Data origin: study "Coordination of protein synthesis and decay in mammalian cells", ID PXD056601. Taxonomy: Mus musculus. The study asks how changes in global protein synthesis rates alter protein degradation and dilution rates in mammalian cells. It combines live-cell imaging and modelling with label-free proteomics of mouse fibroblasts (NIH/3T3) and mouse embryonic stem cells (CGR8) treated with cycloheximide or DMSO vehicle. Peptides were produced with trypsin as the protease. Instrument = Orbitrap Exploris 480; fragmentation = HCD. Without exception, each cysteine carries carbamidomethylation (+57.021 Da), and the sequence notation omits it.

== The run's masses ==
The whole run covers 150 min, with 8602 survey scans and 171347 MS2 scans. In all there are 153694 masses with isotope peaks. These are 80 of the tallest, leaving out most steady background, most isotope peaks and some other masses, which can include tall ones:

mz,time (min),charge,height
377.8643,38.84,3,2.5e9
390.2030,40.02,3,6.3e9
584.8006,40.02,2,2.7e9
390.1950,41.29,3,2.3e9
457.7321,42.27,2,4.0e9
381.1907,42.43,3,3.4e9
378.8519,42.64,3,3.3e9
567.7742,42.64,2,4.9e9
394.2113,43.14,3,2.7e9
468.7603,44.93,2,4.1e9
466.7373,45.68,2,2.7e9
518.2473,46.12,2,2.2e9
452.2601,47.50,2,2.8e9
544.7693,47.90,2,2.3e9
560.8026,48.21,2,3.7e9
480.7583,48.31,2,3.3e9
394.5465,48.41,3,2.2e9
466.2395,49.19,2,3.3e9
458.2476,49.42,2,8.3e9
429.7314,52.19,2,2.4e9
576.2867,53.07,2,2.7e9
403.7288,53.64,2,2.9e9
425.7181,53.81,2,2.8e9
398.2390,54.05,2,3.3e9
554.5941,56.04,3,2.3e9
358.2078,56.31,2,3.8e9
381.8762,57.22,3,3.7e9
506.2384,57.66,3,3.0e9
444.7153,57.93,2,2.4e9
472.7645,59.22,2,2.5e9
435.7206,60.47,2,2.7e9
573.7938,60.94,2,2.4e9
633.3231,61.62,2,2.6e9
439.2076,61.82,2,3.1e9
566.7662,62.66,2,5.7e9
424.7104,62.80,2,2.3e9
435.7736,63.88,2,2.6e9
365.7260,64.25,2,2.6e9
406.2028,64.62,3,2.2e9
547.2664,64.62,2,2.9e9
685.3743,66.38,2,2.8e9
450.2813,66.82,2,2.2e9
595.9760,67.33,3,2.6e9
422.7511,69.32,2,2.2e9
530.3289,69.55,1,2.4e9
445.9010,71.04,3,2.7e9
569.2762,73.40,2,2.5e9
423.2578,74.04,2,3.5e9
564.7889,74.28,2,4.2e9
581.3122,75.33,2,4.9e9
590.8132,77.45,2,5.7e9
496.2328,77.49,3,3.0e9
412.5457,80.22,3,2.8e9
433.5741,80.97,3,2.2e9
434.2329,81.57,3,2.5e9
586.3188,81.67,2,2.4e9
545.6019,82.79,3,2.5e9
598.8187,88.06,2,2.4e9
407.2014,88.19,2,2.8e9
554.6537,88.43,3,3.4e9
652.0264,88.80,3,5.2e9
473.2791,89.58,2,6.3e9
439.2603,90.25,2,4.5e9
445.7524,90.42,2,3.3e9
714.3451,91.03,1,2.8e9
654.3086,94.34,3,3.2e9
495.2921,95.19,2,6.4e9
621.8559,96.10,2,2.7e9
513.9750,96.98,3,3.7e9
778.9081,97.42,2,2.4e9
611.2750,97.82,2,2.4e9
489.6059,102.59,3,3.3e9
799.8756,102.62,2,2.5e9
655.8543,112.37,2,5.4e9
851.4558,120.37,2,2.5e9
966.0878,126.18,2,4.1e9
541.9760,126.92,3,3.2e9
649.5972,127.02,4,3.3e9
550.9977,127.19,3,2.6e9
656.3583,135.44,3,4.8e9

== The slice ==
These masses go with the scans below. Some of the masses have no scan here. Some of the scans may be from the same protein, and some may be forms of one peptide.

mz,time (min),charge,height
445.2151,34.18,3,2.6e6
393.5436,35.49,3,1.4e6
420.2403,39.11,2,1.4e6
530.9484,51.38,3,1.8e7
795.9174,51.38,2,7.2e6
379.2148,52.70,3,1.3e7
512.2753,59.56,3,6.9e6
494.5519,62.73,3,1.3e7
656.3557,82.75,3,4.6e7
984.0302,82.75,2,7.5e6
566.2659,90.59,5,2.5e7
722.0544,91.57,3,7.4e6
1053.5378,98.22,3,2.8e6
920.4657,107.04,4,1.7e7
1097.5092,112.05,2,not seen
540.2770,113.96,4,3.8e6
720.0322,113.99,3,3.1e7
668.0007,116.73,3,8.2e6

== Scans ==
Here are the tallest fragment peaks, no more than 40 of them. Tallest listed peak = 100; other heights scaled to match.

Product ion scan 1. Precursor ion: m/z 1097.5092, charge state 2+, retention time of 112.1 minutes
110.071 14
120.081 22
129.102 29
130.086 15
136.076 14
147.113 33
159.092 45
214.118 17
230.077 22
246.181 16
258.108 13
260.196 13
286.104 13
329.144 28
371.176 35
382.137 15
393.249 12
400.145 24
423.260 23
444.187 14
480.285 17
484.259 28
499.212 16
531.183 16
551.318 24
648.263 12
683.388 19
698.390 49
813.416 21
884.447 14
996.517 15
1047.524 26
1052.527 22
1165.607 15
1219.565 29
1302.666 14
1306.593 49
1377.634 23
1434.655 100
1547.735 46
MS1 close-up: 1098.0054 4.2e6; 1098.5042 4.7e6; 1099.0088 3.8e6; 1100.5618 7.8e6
Candidate: SSTWWDEHLSEENLSFVK
Assignment confidence: strong, 90%
Protein: Large ribosomal subunit protein uL3m (Mrpl3, Q99N95)
Peak assignments:
110.071 14 imm(H)
120.081 22 imm(F)
129.102 29 y1-H2O
130.086 15 y1-NH3
136.076 14 unassigned
147.113 33 y1
159.092 45 imm(W)
214.118 17 unassigned
230.077 22 unassigned
246.181 16 y2
258.108 13 b3-H2O
260.196 13 unassigned
286.104 13 unassigned
329.144 28 unassigned
371.176 35 unassigned
382.137 15 DEH internal
393.249 12 y3
400.145 24 unassigned
423.260 23 unassigned
444.187 14 b4-H2O
480.285 17 y4
484.259 28 unassigned
499.212 16 unassigned
531.183 16 unassigned
551.318 24 unassigned
648.263 12 unassigned
683.388 19 unassigned
698.390 49 unassigned
813.416 21 unassigned
884.447 14 unassigned
996.517 15 unassigned
1047.524 26 unassigned
1052.527 22 y9
1165.607 15 y10
1219.565 29 unassigned
1302.666 14 y11
1306.593 49 unassigned
1377.634 23 unassigned
1434.655 100 unassigned
1547.735 46 unassigned

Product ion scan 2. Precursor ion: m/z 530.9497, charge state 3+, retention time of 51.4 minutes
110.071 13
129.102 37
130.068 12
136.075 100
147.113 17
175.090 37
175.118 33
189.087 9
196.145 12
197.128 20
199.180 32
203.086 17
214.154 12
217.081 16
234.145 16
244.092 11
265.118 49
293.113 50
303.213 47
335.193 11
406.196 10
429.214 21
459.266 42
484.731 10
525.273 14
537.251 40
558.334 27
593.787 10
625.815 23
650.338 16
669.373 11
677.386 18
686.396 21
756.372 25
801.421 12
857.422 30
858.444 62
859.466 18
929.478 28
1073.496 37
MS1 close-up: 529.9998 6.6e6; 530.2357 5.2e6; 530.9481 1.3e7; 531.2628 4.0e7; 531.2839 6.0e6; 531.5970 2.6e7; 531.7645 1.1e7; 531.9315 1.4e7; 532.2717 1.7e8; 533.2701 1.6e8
Candidate: QLVSDENKTQLTSK
Assignment confidence: strong, 90%
Protein: Large ribosomal subunit protein uL3m (Mrpl3, Q99N95)
Peak assignments:
110.071 13 unassigned
129.102 37 y1-H2O
130.068 12 unassigned
136.075 100 unassigned
147.113 17 y1
175.090 37 unassigned
175.118 33 unassigned
189.087 9 unassigned
196.145 12 unassigned
197.128 20 unassigned
199.180 32 unassigned
203.086 17 unassigned
214.154 12 a2
217.081 16 unassigned
234.145 16 y2
244.092 11 unassigned
265.118 49 unassigned
293.113 50 unassigned
303.213 47 unassigned
335.193 11 y3
406.196 10 unassigned
429.214 21 unassigned
459.266 42 unassigned
484.731 10 unassigned
525.273 14 precursor-NH3^3+
537.251 40 unassigned
558.334 27 unassigned
593.787 10 unassigned
625.815 23 y11^2+
650.338 16 unassigned
669.373 11 unassigned
677.386 18 y6
686.396 21 unassigned
756.372 25 unassigned
801.421 12 unassigned
857.422 30 unassigned
858.444 62 unassigned
859.466 18 unassigned
929.478 28 unassigned
1073.496 37 unassigned

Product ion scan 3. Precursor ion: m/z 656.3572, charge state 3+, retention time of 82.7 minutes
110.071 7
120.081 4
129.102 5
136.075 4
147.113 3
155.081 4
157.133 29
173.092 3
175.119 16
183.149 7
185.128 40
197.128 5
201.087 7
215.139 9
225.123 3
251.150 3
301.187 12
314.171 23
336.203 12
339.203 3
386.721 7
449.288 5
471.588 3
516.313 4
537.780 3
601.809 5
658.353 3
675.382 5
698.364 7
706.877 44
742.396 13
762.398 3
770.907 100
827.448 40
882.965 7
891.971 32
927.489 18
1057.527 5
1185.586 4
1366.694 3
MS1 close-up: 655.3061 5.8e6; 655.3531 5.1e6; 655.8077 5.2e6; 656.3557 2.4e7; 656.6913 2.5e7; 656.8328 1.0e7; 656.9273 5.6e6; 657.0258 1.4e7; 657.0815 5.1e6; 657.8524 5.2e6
Candidate: LAEIGAPIQGSREELVER
Assignment confidence: very strong, 99%
Protein: Splicing factor 3B subunit 2 (Sf3b2, Q3UJB0)
Peak assignments:
110.071 7 unassigned
120.081 4 unassigned
129.102 5 unassigned
136.075 4 unassigned
147.113 3 unassigned
155.081 4 unassigned
157.133 29 a2
173.092 3 AE-CO internal
175.119 16 y1
183.149 7 unassigned
185.128 40 b2
197.128 5 unassigned
201.087 7 AE internal
215.139 9 unassigned
225.123 3 unassigned
251.150 3 unassigned
301.187 12 unassigned
314.171 23 b3
336.203 12 unassigned
339.203 3 PIQ internal
386.721 7 unassigned
449.288 5 unassigned
471.588 3 unassigned
516.313 4 y4
537.780 3 y9^2+
601.809 5 y10^2+
658.353 3 y11^2+
675.382 5 unassigned
698.364 7 y12-NH3^2+
706.877 44 y12^2+
742.396 13 y13^2+
762.398 3 y14-NH3^2+
770.907 100 y14^2+
827.448 40 y15^2+
882.965 7 y16-H2O^2+
891.971 32 y16^2+
927.489 18 y17^2+
1057.527 5 y9-NH3
1185.586 4 y10-NH3
1366.694 3 unassigned

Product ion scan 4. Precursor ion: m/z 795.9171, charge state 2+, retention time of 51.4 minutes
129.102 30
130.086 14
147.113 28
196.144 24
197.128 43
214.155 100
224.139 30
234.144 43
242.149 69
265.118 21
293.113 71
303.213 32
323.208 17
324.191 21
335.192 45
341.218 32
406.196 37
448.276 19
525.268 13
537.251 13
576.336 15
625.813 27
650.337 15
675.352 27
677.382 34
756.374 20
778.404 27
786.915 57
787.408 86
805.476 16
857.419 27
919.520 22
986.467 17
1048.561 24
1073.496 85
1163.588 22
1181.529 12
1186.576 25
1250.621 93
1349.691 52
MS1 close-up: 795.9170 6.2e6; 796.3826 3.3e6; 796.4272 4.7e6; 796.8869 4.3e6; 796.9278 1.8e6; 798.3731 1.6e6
The same neutral mass as scan 2, in a different charge state and at about the same time. Recurring here: scan 2's y1, y2, y3, y6 and y11^2+.
Candidate: QLVSDENKTQLTSK
Assignment confidence: very strong, 99%
Protein: Large ribosomal subunit protein uL3m (Mrpl3, Q99N95)
Peak assignments:
129.102 30 y1-H2O
130.086 14 y1-NH3
147.113 28 y1
196.144 24 unassigned
197.128 43 unassigned
214.155 100 a2
224.139 30 b2-H2O
234.144 43 y2
242.149 69 b2
265.118 21 unassigned
293.113 71 unassigned
303.213 32 unassigned
323.208 17 b3-H2O
324.191 21 b3-NH3
335.192 45 y3
341.218 32 b3
406.196 37 unassigned
448.276 19 y4
525.268 13 b5-H2O
537.251 13 unassigned
576.336 15 y5
625.813 27 y11^2+
650.337 15 unassigned
675.352 27 y12^2+
677.382 34 y6
756.374 20 unassigned
778.404 27 unassigned
786.915 57 precursor-H2O^2+
787.408 86 precursor-NH3^2+
805.476 16 y7
857.419 27 unassigned
919.520 22 y8
986.467 17 unassigned
1048.561 24 y9
1073.496 85 unassigned
1163.588 22 y10
1181.529 12 unassigned
1186.576 25 unassigned
1250.621 93 y11
1349.691 52 y12

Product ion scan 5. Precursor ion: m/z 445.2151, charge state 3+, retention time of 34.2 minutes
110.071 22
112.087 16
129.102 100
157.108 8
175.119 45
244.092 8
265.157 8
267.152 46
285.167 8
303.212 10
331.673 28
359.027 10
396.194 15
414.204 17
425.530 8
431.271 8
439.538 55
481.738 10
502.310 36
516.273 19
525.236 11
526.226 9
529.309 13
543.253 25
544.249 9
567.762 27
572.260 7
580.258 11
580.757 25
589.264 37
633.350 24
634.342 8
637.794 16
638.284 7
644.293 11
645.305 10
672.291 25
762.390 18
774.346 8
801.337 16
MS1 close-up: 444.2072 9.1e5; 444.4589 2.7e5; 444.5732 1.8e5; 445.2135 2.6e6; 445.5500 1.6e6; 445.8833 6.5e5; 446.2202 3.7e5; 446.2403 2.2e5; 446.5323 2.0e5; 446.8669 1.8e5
Candidate: RQEEEEAMRR
Assignment confidence: very strong, 99%
Protein: YTH domain-containing family protein 3 (Ythdf3, Q8BYK6)
Peak assignments:
110.071 22 unassigned
112.087 16 imm(R-NH3)
129.102 100 unassigned
157.108 8 y1-H2O
175.119 45 y1
244.092 8 unassigned
265.157 8 unassigned
267.152 46 y4^2+
285.167 8 b2
303.212 10 unassigned
331.673 28 y5^2+
359.027 10 unassigned
396.194 15 y6^2+
414.204 17 b3
425.530 8 unassigned
431.271 8 unassigned
439.538 55 precursor-NH3^3+
481.738 10 unassigned
502.310 36 unassigned
516.273 19 y4-NH3
525.236 11 y8^2+
526.226 9 b4-NH3
529.309 13 unassigned
543.253 25 b4
544.249 9 unassigned
567.762 27 unassigned
572.260 7 unassigned
580.258 11 b9^2+
580.757 25 y9-NH3^2+
589.264 37 y9^2+
633.350 24 unassigned
634.342 8 unassigned
637.794 16 unassigned
638.284 7 unassigned
644.293 11 unassigned
645.305 10 y5-NH3
672.291 25 b5
762.390 18 unassigned
774.346 8 y6-NH3
801.337 16 b6
Probable co-eluting peptide: AKGDAEEMAQRK, 3+, precursor 445.22. Ions: y2 303.21, y3 431.27, y4 502.31, y5 633.35, y6 762.39

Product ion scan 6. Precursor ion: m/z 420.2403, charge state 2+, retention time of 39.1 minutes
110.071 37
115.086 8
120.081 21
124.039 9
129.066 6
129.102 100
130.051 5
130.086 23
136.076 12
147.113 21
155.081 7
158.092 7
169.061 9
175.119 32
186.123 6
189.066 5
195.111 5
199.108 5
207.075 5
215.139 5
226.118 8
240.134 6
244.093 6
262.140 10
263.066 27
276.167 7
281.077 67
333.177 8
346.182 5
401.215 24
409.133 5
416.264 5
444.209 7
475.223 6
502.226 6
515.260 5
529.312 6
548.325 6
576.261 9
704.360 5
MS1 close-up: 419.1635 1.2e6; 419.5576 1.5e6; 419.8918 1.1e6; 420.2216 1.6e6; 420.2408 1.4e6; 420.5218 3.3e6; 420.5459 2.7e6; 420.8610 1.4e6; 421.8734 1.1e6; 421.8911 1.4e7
Candidate: no peptide assigned

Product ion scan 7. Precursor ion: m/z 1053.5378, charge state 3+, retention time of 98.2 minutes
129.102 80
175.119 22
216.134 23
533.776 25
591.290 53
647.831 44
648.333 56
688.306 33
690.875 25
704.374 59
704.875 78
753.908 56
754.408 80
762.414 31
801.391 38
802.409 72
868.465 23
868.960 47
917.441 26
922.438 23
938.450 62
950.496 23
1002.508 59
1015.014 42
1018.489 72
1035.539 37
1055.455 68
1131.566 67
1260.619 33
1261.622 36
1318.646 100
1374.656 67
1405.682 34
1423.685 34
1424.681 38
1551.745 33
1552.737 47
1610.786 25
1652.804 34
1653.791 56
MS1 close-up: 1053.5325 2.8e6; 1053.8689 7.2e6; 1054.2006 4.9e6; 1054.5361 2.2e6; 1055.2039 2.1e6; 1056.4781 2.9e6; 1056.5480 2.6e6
Candidate: CLREEIHKDLLVTGAYEITDQSGGAGGLR
Assignment confidence: very strong, 99%
Protein: Transmembrane emp24 domain-containing protein 10 (Tmed10, Q9D1D4)
Peak assignments:
129.102 80 unassigned
175.119 22 y1
216.134 23 unassigned
533.776 25 b8^2+
591.290 53 b9^2+
647.831 44 b10^2+
648.333 56 b10^2+ isotope
688.306 33 b5
690.875 25 unassigned
704.374 59 b11^2+
704.875 78 b11^2+ isotope
753.908 56 b12^2+
754.408 80 b12^2+ isotope
762.414 31 unassigned
801.391 38 b6
802.409 72 y9
868.465 23 b15^2+
868.960 47 b15^2+ isotope
917.441 26 y10
922.438 23 unassigned
938.450 62 b7
950.496 23 unassigned
1002.508 59 unassigned
1015.014 42 unassigned
1018.489 72 y11
1035.539 37 unassigned
1055.455 68 unassigned
1131.566 67 y12
1260.619 33 y13
1261.622 36 y13 isotope
1318.646 100 unassigned
1374.656 67 unassigned
1405.682 34 y14-H2O
1423.685 34 y14
1424.681 38 y14 isotope
1551.745 33 y16
1552.737 47 y16 isotope
1610.786 25 unassigned
1652.804 34 unassigned
1653.791 56 unassigned

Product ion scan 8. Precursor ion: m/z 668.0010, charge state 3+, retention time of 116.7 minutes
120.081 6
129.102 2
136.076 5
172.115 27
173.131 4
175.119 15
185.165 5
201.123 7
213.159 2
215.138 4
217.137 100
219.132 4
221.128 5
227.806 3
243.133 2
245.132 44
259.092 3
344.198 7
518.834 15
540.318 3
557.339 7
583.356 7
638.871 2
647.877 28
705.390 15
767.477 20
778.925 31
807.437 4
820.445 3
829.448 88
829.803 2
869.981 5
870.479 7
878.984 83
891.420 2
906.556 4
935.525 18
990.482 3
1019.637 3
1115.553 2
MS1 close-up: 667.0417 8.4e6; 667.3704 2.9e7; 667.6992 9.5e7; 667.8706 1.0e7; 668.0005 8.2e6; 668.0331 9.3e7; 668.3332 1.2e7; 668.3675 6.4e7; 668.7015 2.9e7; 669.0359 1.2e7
Candidate: LEDLSESIVNDFAYMKK
Assignment confidence: weak, 60%
Protein: Transmembrane emp24 domain-containing protein 10 (Tmed10, Q9D1D4), if the peptide is right
Peak assignments:
120.081 6 imm(F)
129.102 2 y1-H2O
136.076 5 imm(Y)
172.115 27 unassigned
173.131 4 unassigned
175.119 15 unassigned
185.165 5 unassigned
201.123 7 unassigned
213.159 2 unassigned
215.138 4 a2
217.137 100 unassigned
219.132 4 unassigned
221.128 5 unassigned
227.806 3 unassigned
243.133 2 b2
245.132 44 unassigned
259.092 3 unassigned
344.198 7 unassigned
518.834 15 unassigned
540.318 3 unassigned
557.339 7 unassigned
583.356 7 unassigned
638.871 2 unassigned
647.877 28 unassigned
705.390 15 unassigned
767.477 20 unassigned
778.925 31 unassigned
807.437 4 unassigned
820.445 3 unassigned
829.448 88 unassigned
829.803 2 unassigned
869.981 5 unassigned
870.479 7 unassigned
878.984 83 unassigned
891.420 2 unassigned
906.556 4 unassigned
935.525 18 unassigned
990.482 3 unassigned
1019.637 3 unassigned
1115.553 2 y9

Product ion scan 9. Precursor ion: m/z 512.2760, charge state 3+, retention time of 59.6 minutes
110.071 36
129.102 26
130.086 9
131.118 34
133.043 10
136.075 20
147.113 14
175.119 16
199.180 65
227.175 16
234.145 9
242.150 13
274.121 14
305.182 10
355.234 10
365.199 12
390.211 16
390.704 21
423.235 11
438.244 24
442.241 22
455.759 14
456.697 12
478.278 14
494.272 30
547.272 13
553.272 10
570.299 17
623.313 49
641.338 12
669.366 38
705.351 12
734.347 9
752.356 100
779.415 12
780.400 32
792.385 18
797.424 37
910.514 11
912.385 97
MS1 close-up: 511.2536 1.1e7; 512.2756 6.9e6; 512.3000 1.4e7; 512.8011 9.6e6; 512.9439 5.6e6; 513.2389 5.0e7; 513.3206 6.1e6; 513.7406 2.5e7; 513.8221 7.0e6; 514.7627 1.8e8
Candidate: HNIIYVNGSVPGHK
Assignment confidence: strong, 90%
Protein: Large ribosomal subunit protein uL3m (Mrpl3, Q99N95)
Peak assignments:
110.071 36 imm(H)
129.102 26 y1-H2O
130.086 9 y1-NH3
131.118 34 unassigned
133.043 10 unassigned
136.075 20 imm(Y)
147.113 14 y1
175.119 16 unassigned
199.180 65 unassigned
227.175 16 unassigned
234.145 9 unassigned
242.150 13 unassigned
274.121 14 unassigned
305.182 10 unassigned
355.234 10 unassigned
365.199 12 unassigned
390.211 16 unassigned
390.704 21 unassigned
423.235 11 unassigned
438.244 24 y4
442.241 22 unassigned
455.759 14 unassigned
456.697 12 unassigned
478.278 14 b4
494.272 30 unassigned
547.272 13 unassigned
553.272 10 unassigned
570.299 17 unassigned
623.313 49 unassigned
641.338 12 b5
669.366 38 unassigned
705.351 12 unassigned
734.347 9 unassigned
752.356 100 unassigned
779.415 12 unassigned
780.400 32 unassigned
792.385 18 unassigned
797.424 37 unassigned
910.514 11 unassigned
912.385 97 unassigned
Probable co-eluting peptide: ICEEAFTR, 2+, precursor 513.24. Ions: y1 175.12, b2 274.12, y3 423.24, y4 494.27, y5 623.31, y6 752.36, y7 912.39

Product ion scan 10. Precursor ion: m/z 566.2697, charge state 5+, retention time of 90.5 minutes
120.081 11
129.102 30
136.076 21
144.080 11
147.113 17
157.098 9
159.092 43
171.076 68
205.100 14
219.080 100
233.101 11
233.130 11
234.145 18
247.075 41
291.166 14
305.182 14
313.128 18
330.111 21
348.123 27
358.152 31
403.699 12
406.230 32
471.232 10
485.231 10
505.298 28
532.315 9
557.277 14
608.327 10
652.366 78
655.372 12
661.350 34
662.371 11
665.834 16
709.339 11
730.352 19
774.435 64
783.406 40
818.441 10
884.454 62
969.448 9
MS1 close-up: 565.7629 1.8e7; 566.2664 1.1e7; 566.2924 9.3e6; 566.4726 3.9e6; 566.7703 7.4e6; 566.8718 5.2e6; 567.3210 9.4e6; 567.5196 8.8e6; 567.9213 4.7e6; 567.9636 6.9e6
Candidate: ASHHIYPYPSSQEDEEWLRPVMR
Assignment confidence: strong, 90%
Protein: SWI/SNF complex subunit SMARCC1 (Smarcc1, P97496)
Peak assignments:
120.081 11 unassigned
129.102 30 unassigned
136.076 21 imm(Y)
144.080 11 unassigned
147.113 17 unassigned
157.098 9 unassigned
159.092 43 imm(W)
171.076 68 unassigned
205.100 14 unassigned
219.080 100 unassigned
233.101 11 unassigned
233.130 11 unassigned
234.145 18 unassigned
247.075 41 unassigned
291.166 14 unassigned
305.182 14 unassigned
313.128 18 unassigned
330.111 21 unassigned
348.123 27 unassigned
358.152 31 unassigned
403.699 12 b7^2+
406.230 32 unassigned
471.232 10 unassigned
485.231 10 b8^2+
505.298 28 unassigned
532.315 9 unassigned
557.277 14 unassigned
608.327 10 unassigned
652.366 78 unassigned
655.372 12 unassigned
661.350 34 unassigned
662.371 11 unassigned
665.834 16 y10^2+
709.339 11 b6
730.352 19 y11^2+
774.435 64 unassigned
783.406 40 unassigned
818.441 10 unassigned
884.454 62 unassigned
969.448 9 b8
Probable co-eluting peptide: DMTMFVTASK, 2+, precursor 565.76. Ions: y1 147.11, y2 234.15, b2 247.08, y3 305.18, b3 348.12, y4 406.23, y5 505.30, y6 652.37, y7 783.41, y8 884.45

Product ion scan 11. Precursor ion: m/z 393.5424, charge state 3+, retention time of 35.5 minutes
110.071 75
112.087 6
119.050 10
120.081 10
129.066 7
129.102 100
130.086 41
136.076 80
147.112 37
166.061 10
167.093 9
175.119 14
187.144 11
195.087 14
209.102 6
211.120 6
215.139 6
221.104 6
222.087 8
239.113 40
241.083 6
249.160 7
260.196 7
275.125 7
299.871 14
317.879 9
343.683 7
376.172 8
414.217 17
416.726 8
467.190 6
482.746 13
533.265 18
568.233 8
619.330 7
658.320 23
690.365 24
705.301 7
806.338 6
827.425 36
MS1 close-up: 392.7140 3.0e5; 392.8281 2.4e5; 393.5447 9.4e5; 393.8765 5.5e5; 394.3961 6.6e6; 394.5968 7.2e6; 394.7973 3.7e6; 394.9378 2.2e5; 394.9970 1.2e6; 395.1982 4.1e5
Candidate: ITHHAEETLK
Assignment confidence: very strong, 99%
Protein: A disintegrin and metalloproteinase with thrombospondin motifs 7 (Adamts7, Q68SA9)
Peak assignments:
110.071 75 imm(H)
112.087 6 unassigned
119.050 10 unassigned
120.081 10 unassigned
129.066 7 unassigned
129.102 100 y1-H2O
130.086 41 y1-NH3
136.076 80 unassigned
147.112 37 y1
166.061 10 unassigned
167.093 9 unassigned
175.119 14 unassigned
187.144 11 a2
195.087 14 unassigned
209.102 6 unassigned
211.120 6 unassigned
215.139 6 b2
221.104 6 unassigned
222.087 8 unassigned
239.113 40 unassigned
241.083 6 unassigned
249.160 7 unassigned
260.196 7 y2
275.125 7 unassigned
299.871 14 unassigned
317.879 9 unassigned
343.683 7 unassigned
376.172 8 THH internal
414.217 17 y7^2+
416.726 8 unassigned
467.190 6 HAEE internal
482.746 13 y8^2+
533.265 18 y9^2+
568.233 8 unassigned
619.330 7 y5
658.320 23 unassigned
690.365 24 y6
705.301 7 unassigned
806.338 6 unassigned
827.425 36 y7

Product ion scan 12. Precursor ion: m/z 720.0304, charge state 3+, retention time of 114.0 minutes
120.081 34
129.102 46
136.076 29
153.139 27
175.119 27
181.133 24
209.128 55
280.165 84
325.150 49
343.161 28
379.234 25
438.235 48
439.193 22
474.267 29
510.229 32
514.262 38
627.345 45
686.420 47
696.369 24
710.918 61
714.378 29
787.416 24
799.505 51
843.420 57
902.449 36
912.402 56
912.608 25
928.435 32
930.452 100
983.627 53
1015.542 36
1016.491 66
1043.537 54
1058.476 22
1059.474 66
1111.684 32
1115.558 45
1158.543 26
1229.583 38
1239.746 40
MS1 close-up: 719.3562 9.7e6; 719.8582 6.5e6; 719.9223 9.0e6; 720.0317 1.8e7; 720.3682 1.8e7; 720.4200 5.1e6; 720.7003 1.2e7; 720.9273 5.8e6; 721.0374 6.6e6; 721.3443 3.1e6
Candidate: RLEDLSESIVNDFAYMKK
Assignment confidence: very strong, 99%
Protein: Transmembrane emp24 domain-containing protein 10 (Tmed10, Q9D1D4)
Peak assignments:
120.081 34 imm(F)
129.102 46 y1-H2O
136.076 29 imm(Y)
153.139 27 unassigned
175.119 27 unassigned
181.133 24 unassigned
209.128 55 unassigned
280.165 84 unassigned
325.150 49 unassigned
343.161 28 unassigned
379.234 25 unassigned
438.235 48 unassigned
439.193 22 unassigned
474.267 29 unassigned
510.229 32 unassigned
514.262 38 b4
627.345 45 b5
686.420 47 unassigned
696.369 24 b6-H2O
710.918 61 unassigned
714.378 29 b6
787.416 24 y6
799.505 51 unassigned
843.420 57 b7
902.449 36 y7
912.402 56 unassigned
912.608 25 unassigned
928.435 32 unassigned
930.452 100 b8
983.627 53 unassigned
1015.542 36 a9
1016.491 66 y8
1043.537 54 b9
1058.476 22 unassigned
1059.474 66 unassigned
1111.684 32 unassigned
1115.558 45 y9
1158.543 26 unassigned
1229.583 38 unassigned
1239.746 40 unassigned
Probable co-eluting peptide: QAGAQALILVGLER, 2+, precursor 719.92. Ions: y1 175.12, y4 474.27, y6 686.42, y7 799.51, y9 983.63, y10 1111.68, y12 1239.75

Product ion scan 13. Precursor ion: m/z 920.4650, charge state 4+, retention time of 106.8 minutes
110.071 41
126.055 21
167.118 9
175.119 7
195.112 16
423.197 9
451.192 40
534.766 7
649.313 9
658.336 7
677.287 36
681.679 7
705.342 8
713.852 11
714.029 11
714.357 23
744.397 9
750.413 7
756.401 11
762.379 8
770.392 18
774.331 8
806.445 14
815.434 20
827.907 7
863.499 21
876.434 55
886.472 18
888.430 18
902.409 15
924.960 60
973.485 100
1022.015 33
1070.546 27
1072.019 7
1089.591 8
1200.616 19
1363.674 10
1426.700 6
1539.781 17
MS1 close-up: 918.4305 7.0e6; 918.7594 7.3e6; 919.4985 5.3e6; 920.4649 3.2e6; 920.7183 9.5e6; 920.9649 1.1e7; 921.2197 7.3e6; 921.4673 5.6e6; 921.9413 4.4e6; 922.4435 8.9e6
Candidate: (ac)-AAEHPEPPKGELQLPPPPPPGHYGAWAAQELQAR
Assignment confidence: strong, 90%
Protein: Splicing factor 3B subunit 2 (Sf3b2, Q3UJB0)
Peak assignments:
110.071 41 imm(H)
126.055 21 unassigned
167.118 9 PP-CO internal
175.119 7 y1
195.112 16 PP internal
423.197 9 a4
451.192 40 b4
534.766 7 unassigned
649.313 9 PPPGHY internal
658.336 7 unassigned
677.287 36 b6
681.679 7 y19^3+
705.342 8 b13-NH3^2+
713.852 11 b13^2+
714.029 11 y20^3+
714.357 23 y20^3+ isotope
744.397 9 y6
750.413 7 unassigned
756.401 11 unassigned
762.379 8 unassigned
770.392 18 b14^2+
774.331 8 unassigned
806.445 14 unassigned
815.434 20 y7
827.907 7 y15^2+
863.499 21 unassigned
876.434 55 y16^2+
886.472 18 y8
888.430 18 unassigned
902.409 15 unassigned
924.960 60 y17^2+
973.485 100 y18^2+
1022.015 33 y19^2+
1070.546 27 y20^2+
1072.019 7 unassigned
1089.591 8 unassigned
1200.616 19 y11
1363.674 10 y12
1426.700 6 b13
1539.781 17 b14

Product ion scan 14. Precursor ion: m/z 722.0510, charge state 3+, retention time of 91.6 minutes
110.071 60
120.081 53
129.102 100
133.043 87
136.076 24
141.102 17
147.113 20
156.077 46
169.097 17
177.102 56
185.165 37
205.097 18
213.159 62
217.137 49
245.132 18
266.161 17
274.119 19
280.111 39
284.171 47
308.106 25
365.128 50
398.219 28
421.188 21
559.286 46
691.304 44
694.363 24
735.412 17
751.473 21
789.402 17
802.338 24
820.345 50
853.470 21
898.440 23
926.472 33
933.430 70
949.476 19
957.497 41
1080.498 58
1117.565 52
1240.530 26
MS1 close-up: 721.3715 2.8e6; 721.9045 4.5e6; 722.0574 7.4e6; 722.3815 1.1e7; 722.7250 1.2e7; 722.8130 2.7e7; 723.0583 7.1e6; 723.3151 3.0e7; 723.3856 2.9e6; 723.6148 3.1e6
Candidate: IFHVTDNAVIKPGTPLYAAH
Assignment confidence: weak, 60%
Could also be: M(ox)LKPTARSSEKQALMSELK, very weak, 5%
Protein: Large ribosomal subunit protein uL3m (Mrpl3, Q99N95), if the peptide is right
Peak assignments (best match):
110.071 60 imm(H)
120.081 53 imm(F)
129.102 100 unassigned
133.043 87 unassigned
136.076 24 imm(Y)
141.102 17 unassigned
147.113 20 unassigned
156.077 46 y1
169.097 17 unassigned
177.102 56 unassigned
185.165 37 unassigned
205.097 18 unassigned
213.159 62 unassigned
217.137 49 unassigned
245.132 18 unassigned
266.161 17 unassigned
274.119 19 unassigned
280.111 39 unassigned
284.171 47 unassigned
308.106 25 unassigned
365.128 50 unassigned
398.219 28 b3
421.188 21 unassigned
559.286 46 unassigned
691.304 44 unassigned
694.363 24 unassigned
735.412 17 unassigned
751.473 21 unassigned
789.402 17 unassigned
802.338 24 unassigned
820.345 50 unassigned
853.470 21 unassigned
898.440 23 b8
926.472 33 y9
933.430 70 unassigned
949.476 19 unassigned
957.497 41 unassigned
1080.498 58 unassigned
1117.565 52 unassigned
1240.530 26 unassigned

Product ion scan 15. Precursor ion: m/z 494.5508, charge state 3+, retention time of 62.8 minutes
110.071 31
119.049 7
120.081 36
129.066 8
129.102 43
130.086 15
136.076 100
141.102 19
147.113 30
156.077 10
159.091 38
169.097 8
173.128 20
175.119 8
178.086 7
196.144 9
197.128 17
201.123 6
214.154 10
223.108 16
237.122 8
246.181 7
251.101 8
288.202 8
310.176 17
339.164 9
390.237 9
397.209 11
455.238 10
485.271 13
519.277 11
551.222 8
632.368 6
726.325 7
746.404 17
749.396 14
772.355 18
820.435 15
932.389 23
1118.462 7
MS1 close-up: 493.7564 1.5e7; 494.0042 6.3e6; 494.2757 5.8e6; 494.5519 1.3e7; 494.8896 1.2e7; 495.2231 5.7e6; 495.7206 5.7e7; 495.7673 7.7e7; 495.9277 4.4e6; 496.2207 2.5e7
Candidate: YSIWCSTEHGNK
Assignment confidence: strong, 90%
Protein: YTH domain-containing family protein 3 (Ythdf3, Q8BYK6) (or a close relative)
Peak assignments:
110.071 31 imm(H)
119.049 7 unassigned
120.081 36 unassigned
129.066 8 unassigned
129.102 43 y1-H2O
130.086 15 y1-NH3
136.076 100 imm(Y)
141.102 19 unassigned
147.113 30 y1
156.077 10 unassigned
159.091 38 imm(W)
169.097 8 unassigned
173.128 20 SI-CO internal
175.119 8 unassigned
178.086 7 unassigned
196.144 9 unassigned
197.128 17 unassigned
201.123 6 SI internal
214.154 10 unassigned
223.108 16 a2
237.122 8 unassigned
246.181 7 unassigned
251.101 8 b2
288.202 8 unassigned
310.176 17 unassigned
339.164 9 unassigned
390.237 9 unassigned
397.209 11 unassigned
455.238 10 y4
485.271 13 unassigned
519.277 11 unassigned
551.222 8 y9-NH3^2+
632.368 6 unassigned
726.325 7 unassigned
746.404 17 unassigned
749.396 14 unassigned
772.355 18 y7
820.435 15 unassigned
932.389 23 y8
1118.462 7 y9

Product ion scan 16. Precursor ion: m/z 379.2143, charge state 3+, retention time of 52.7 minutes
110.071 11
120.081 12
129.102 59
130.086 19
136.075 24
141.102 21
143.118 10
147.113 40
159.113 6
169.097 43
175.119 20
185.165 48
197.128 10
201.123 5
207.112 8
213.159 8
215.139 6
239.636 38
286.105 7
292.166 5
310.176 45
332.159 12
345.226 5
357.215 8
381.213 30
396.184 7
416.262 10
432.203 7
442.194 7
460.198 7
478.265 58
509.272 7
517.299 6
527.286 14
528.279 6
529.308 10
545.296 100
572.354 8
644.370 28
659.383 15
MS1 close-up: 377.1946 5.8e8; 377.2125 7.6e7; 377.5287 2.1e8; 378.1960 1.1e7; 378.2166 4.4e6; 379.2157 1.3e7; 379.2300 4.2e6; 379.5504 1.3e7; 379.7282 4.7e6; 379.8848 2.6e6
Candidate: IKDSTLPAYK
Assignment confidence: strong, 90%
Protein: Large ribosomal subunit protein uL3m (Mrpl3, Q99N95)
Peak assignments:
110.071 11 unassigned
120.081 12 unassigned
129.102 59 y1-H2O
130.086 19 y1-NH3
136.075 24 imm(Y)
141.102 21 PA-CO internal
143.118 10 unassigned
147.113 40 y1
159.113 6 unassigned
169.097 43 PA internal
175.119 20 unassigned
185.165 48 unassigned
197.128 10 TL-H2O internal
201.123 5 unassigned
207.112 8 unassigned
213.159 8 unassigned
215.139 6 TL internal
239.636 38 y4^2+
286.105 7 unassigned
292.166 5 y2-H2O
310.176 45 y2
332.159 12 PAY internal
345.226 5 unassigned
357.215 8 b3
381.213 30 y3
396.184 7 unassigned
416.262 10 unassigned
432.203 7 unassigned
442.194 7 unassigned
460.198 7 unassigned
478.265 58 y4
509.272 7 unassigned
517.299 6 a5
527.286 14 b5-H2O
528.279 6 unassigned
529.308 10 unassigned
545.296 100 b5
572.354 8 unassigned
644.370 28 unassigned
659.383 15 unassigned

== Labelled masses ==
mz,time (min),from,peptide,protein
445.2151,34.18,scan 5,RQEEEEAMRR,Ythdf3
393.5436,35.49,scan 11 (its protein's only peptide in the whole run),ITHHAEETLK,Adamts7 (rests on one peptide)
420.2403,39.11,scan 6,unknown,-
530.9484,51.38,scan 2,QLVSDENKTQLTSK,Mrpl3
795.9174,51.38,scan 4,QLVSDENKTQLTSK,Mrpl3
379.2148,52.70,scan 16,IKDSTLPAYK,Mrpl3
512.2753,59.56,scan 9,HNIIYVNGSVPGHK,Mrpl3
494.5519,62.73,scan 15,YSIWCSTEHGNK,Ythdf3 (or a close relative)
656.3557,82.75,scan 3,LAEIGAPIQGSREELVER,Sf3b2
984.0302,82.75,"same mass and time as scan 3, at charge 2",LAEIGAPIQGSREELVER,Sf3b2
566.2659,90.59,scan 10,ASHHIYPYPSSQEDEEWLRPVMR,Smarcc1
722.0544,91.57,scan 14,IFHVTDNAVIKPGTPLYAAH (uncertain),"Mrpl3, if the peptide is right"
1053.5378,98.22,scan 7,CLREEIHKDLLVTGAYEITDQSGGAGGLR,Tmed10
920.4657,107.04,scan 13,(ac)-AAEHPEPPKGELQLPPPPPPGHYGAWAAQELQAR,Sf3b2
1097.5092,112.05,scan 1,SSTWWDEHLSEENLSFVK,Mrpl3
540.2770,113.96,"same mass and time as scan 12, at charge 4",RLEDLSESIVNDFAYMKK,Tmed10
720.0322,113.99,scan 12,RLEDLSESIVNDFAYMKK,Tmed10
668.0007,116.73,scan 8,LEDLSESIVNDFAYMKK (uncertain),"Tmed10, if the peptide is right"

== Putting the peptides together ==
- Scans 1, 2, 4, 9 and 16: 4 peptides of Large ribosomal subunit protein uL3m (Mrpl3, Q99N95). These scans cover residues 45-76, 280-293 and 299-308 of its 348 residues. Scan 14 may belong here too.
- Scans 3 and 13: 2 peptides of Splicing factor 3B subunit 2 (Sf3b2, Q3UJB0). These scans cover residues 2-53 of its 878 residues.
- Scans 5 and 15: 2 peptides of YTH domain-containing family protein 3 (Ythdf3, Q8BYK6). These scans cover residues 435-446 and 569-578 of its 585 residues. 1 of the peptides could also come from a close relative.
- Scans 7 and 12: 2 peptides of Transmembrane emp24 domain-containing protein 10 (Tmed10, Q9D1D4). These scans cover residues 43-71 and 153-170 of its 219 residues. Scan 8 may belong here too.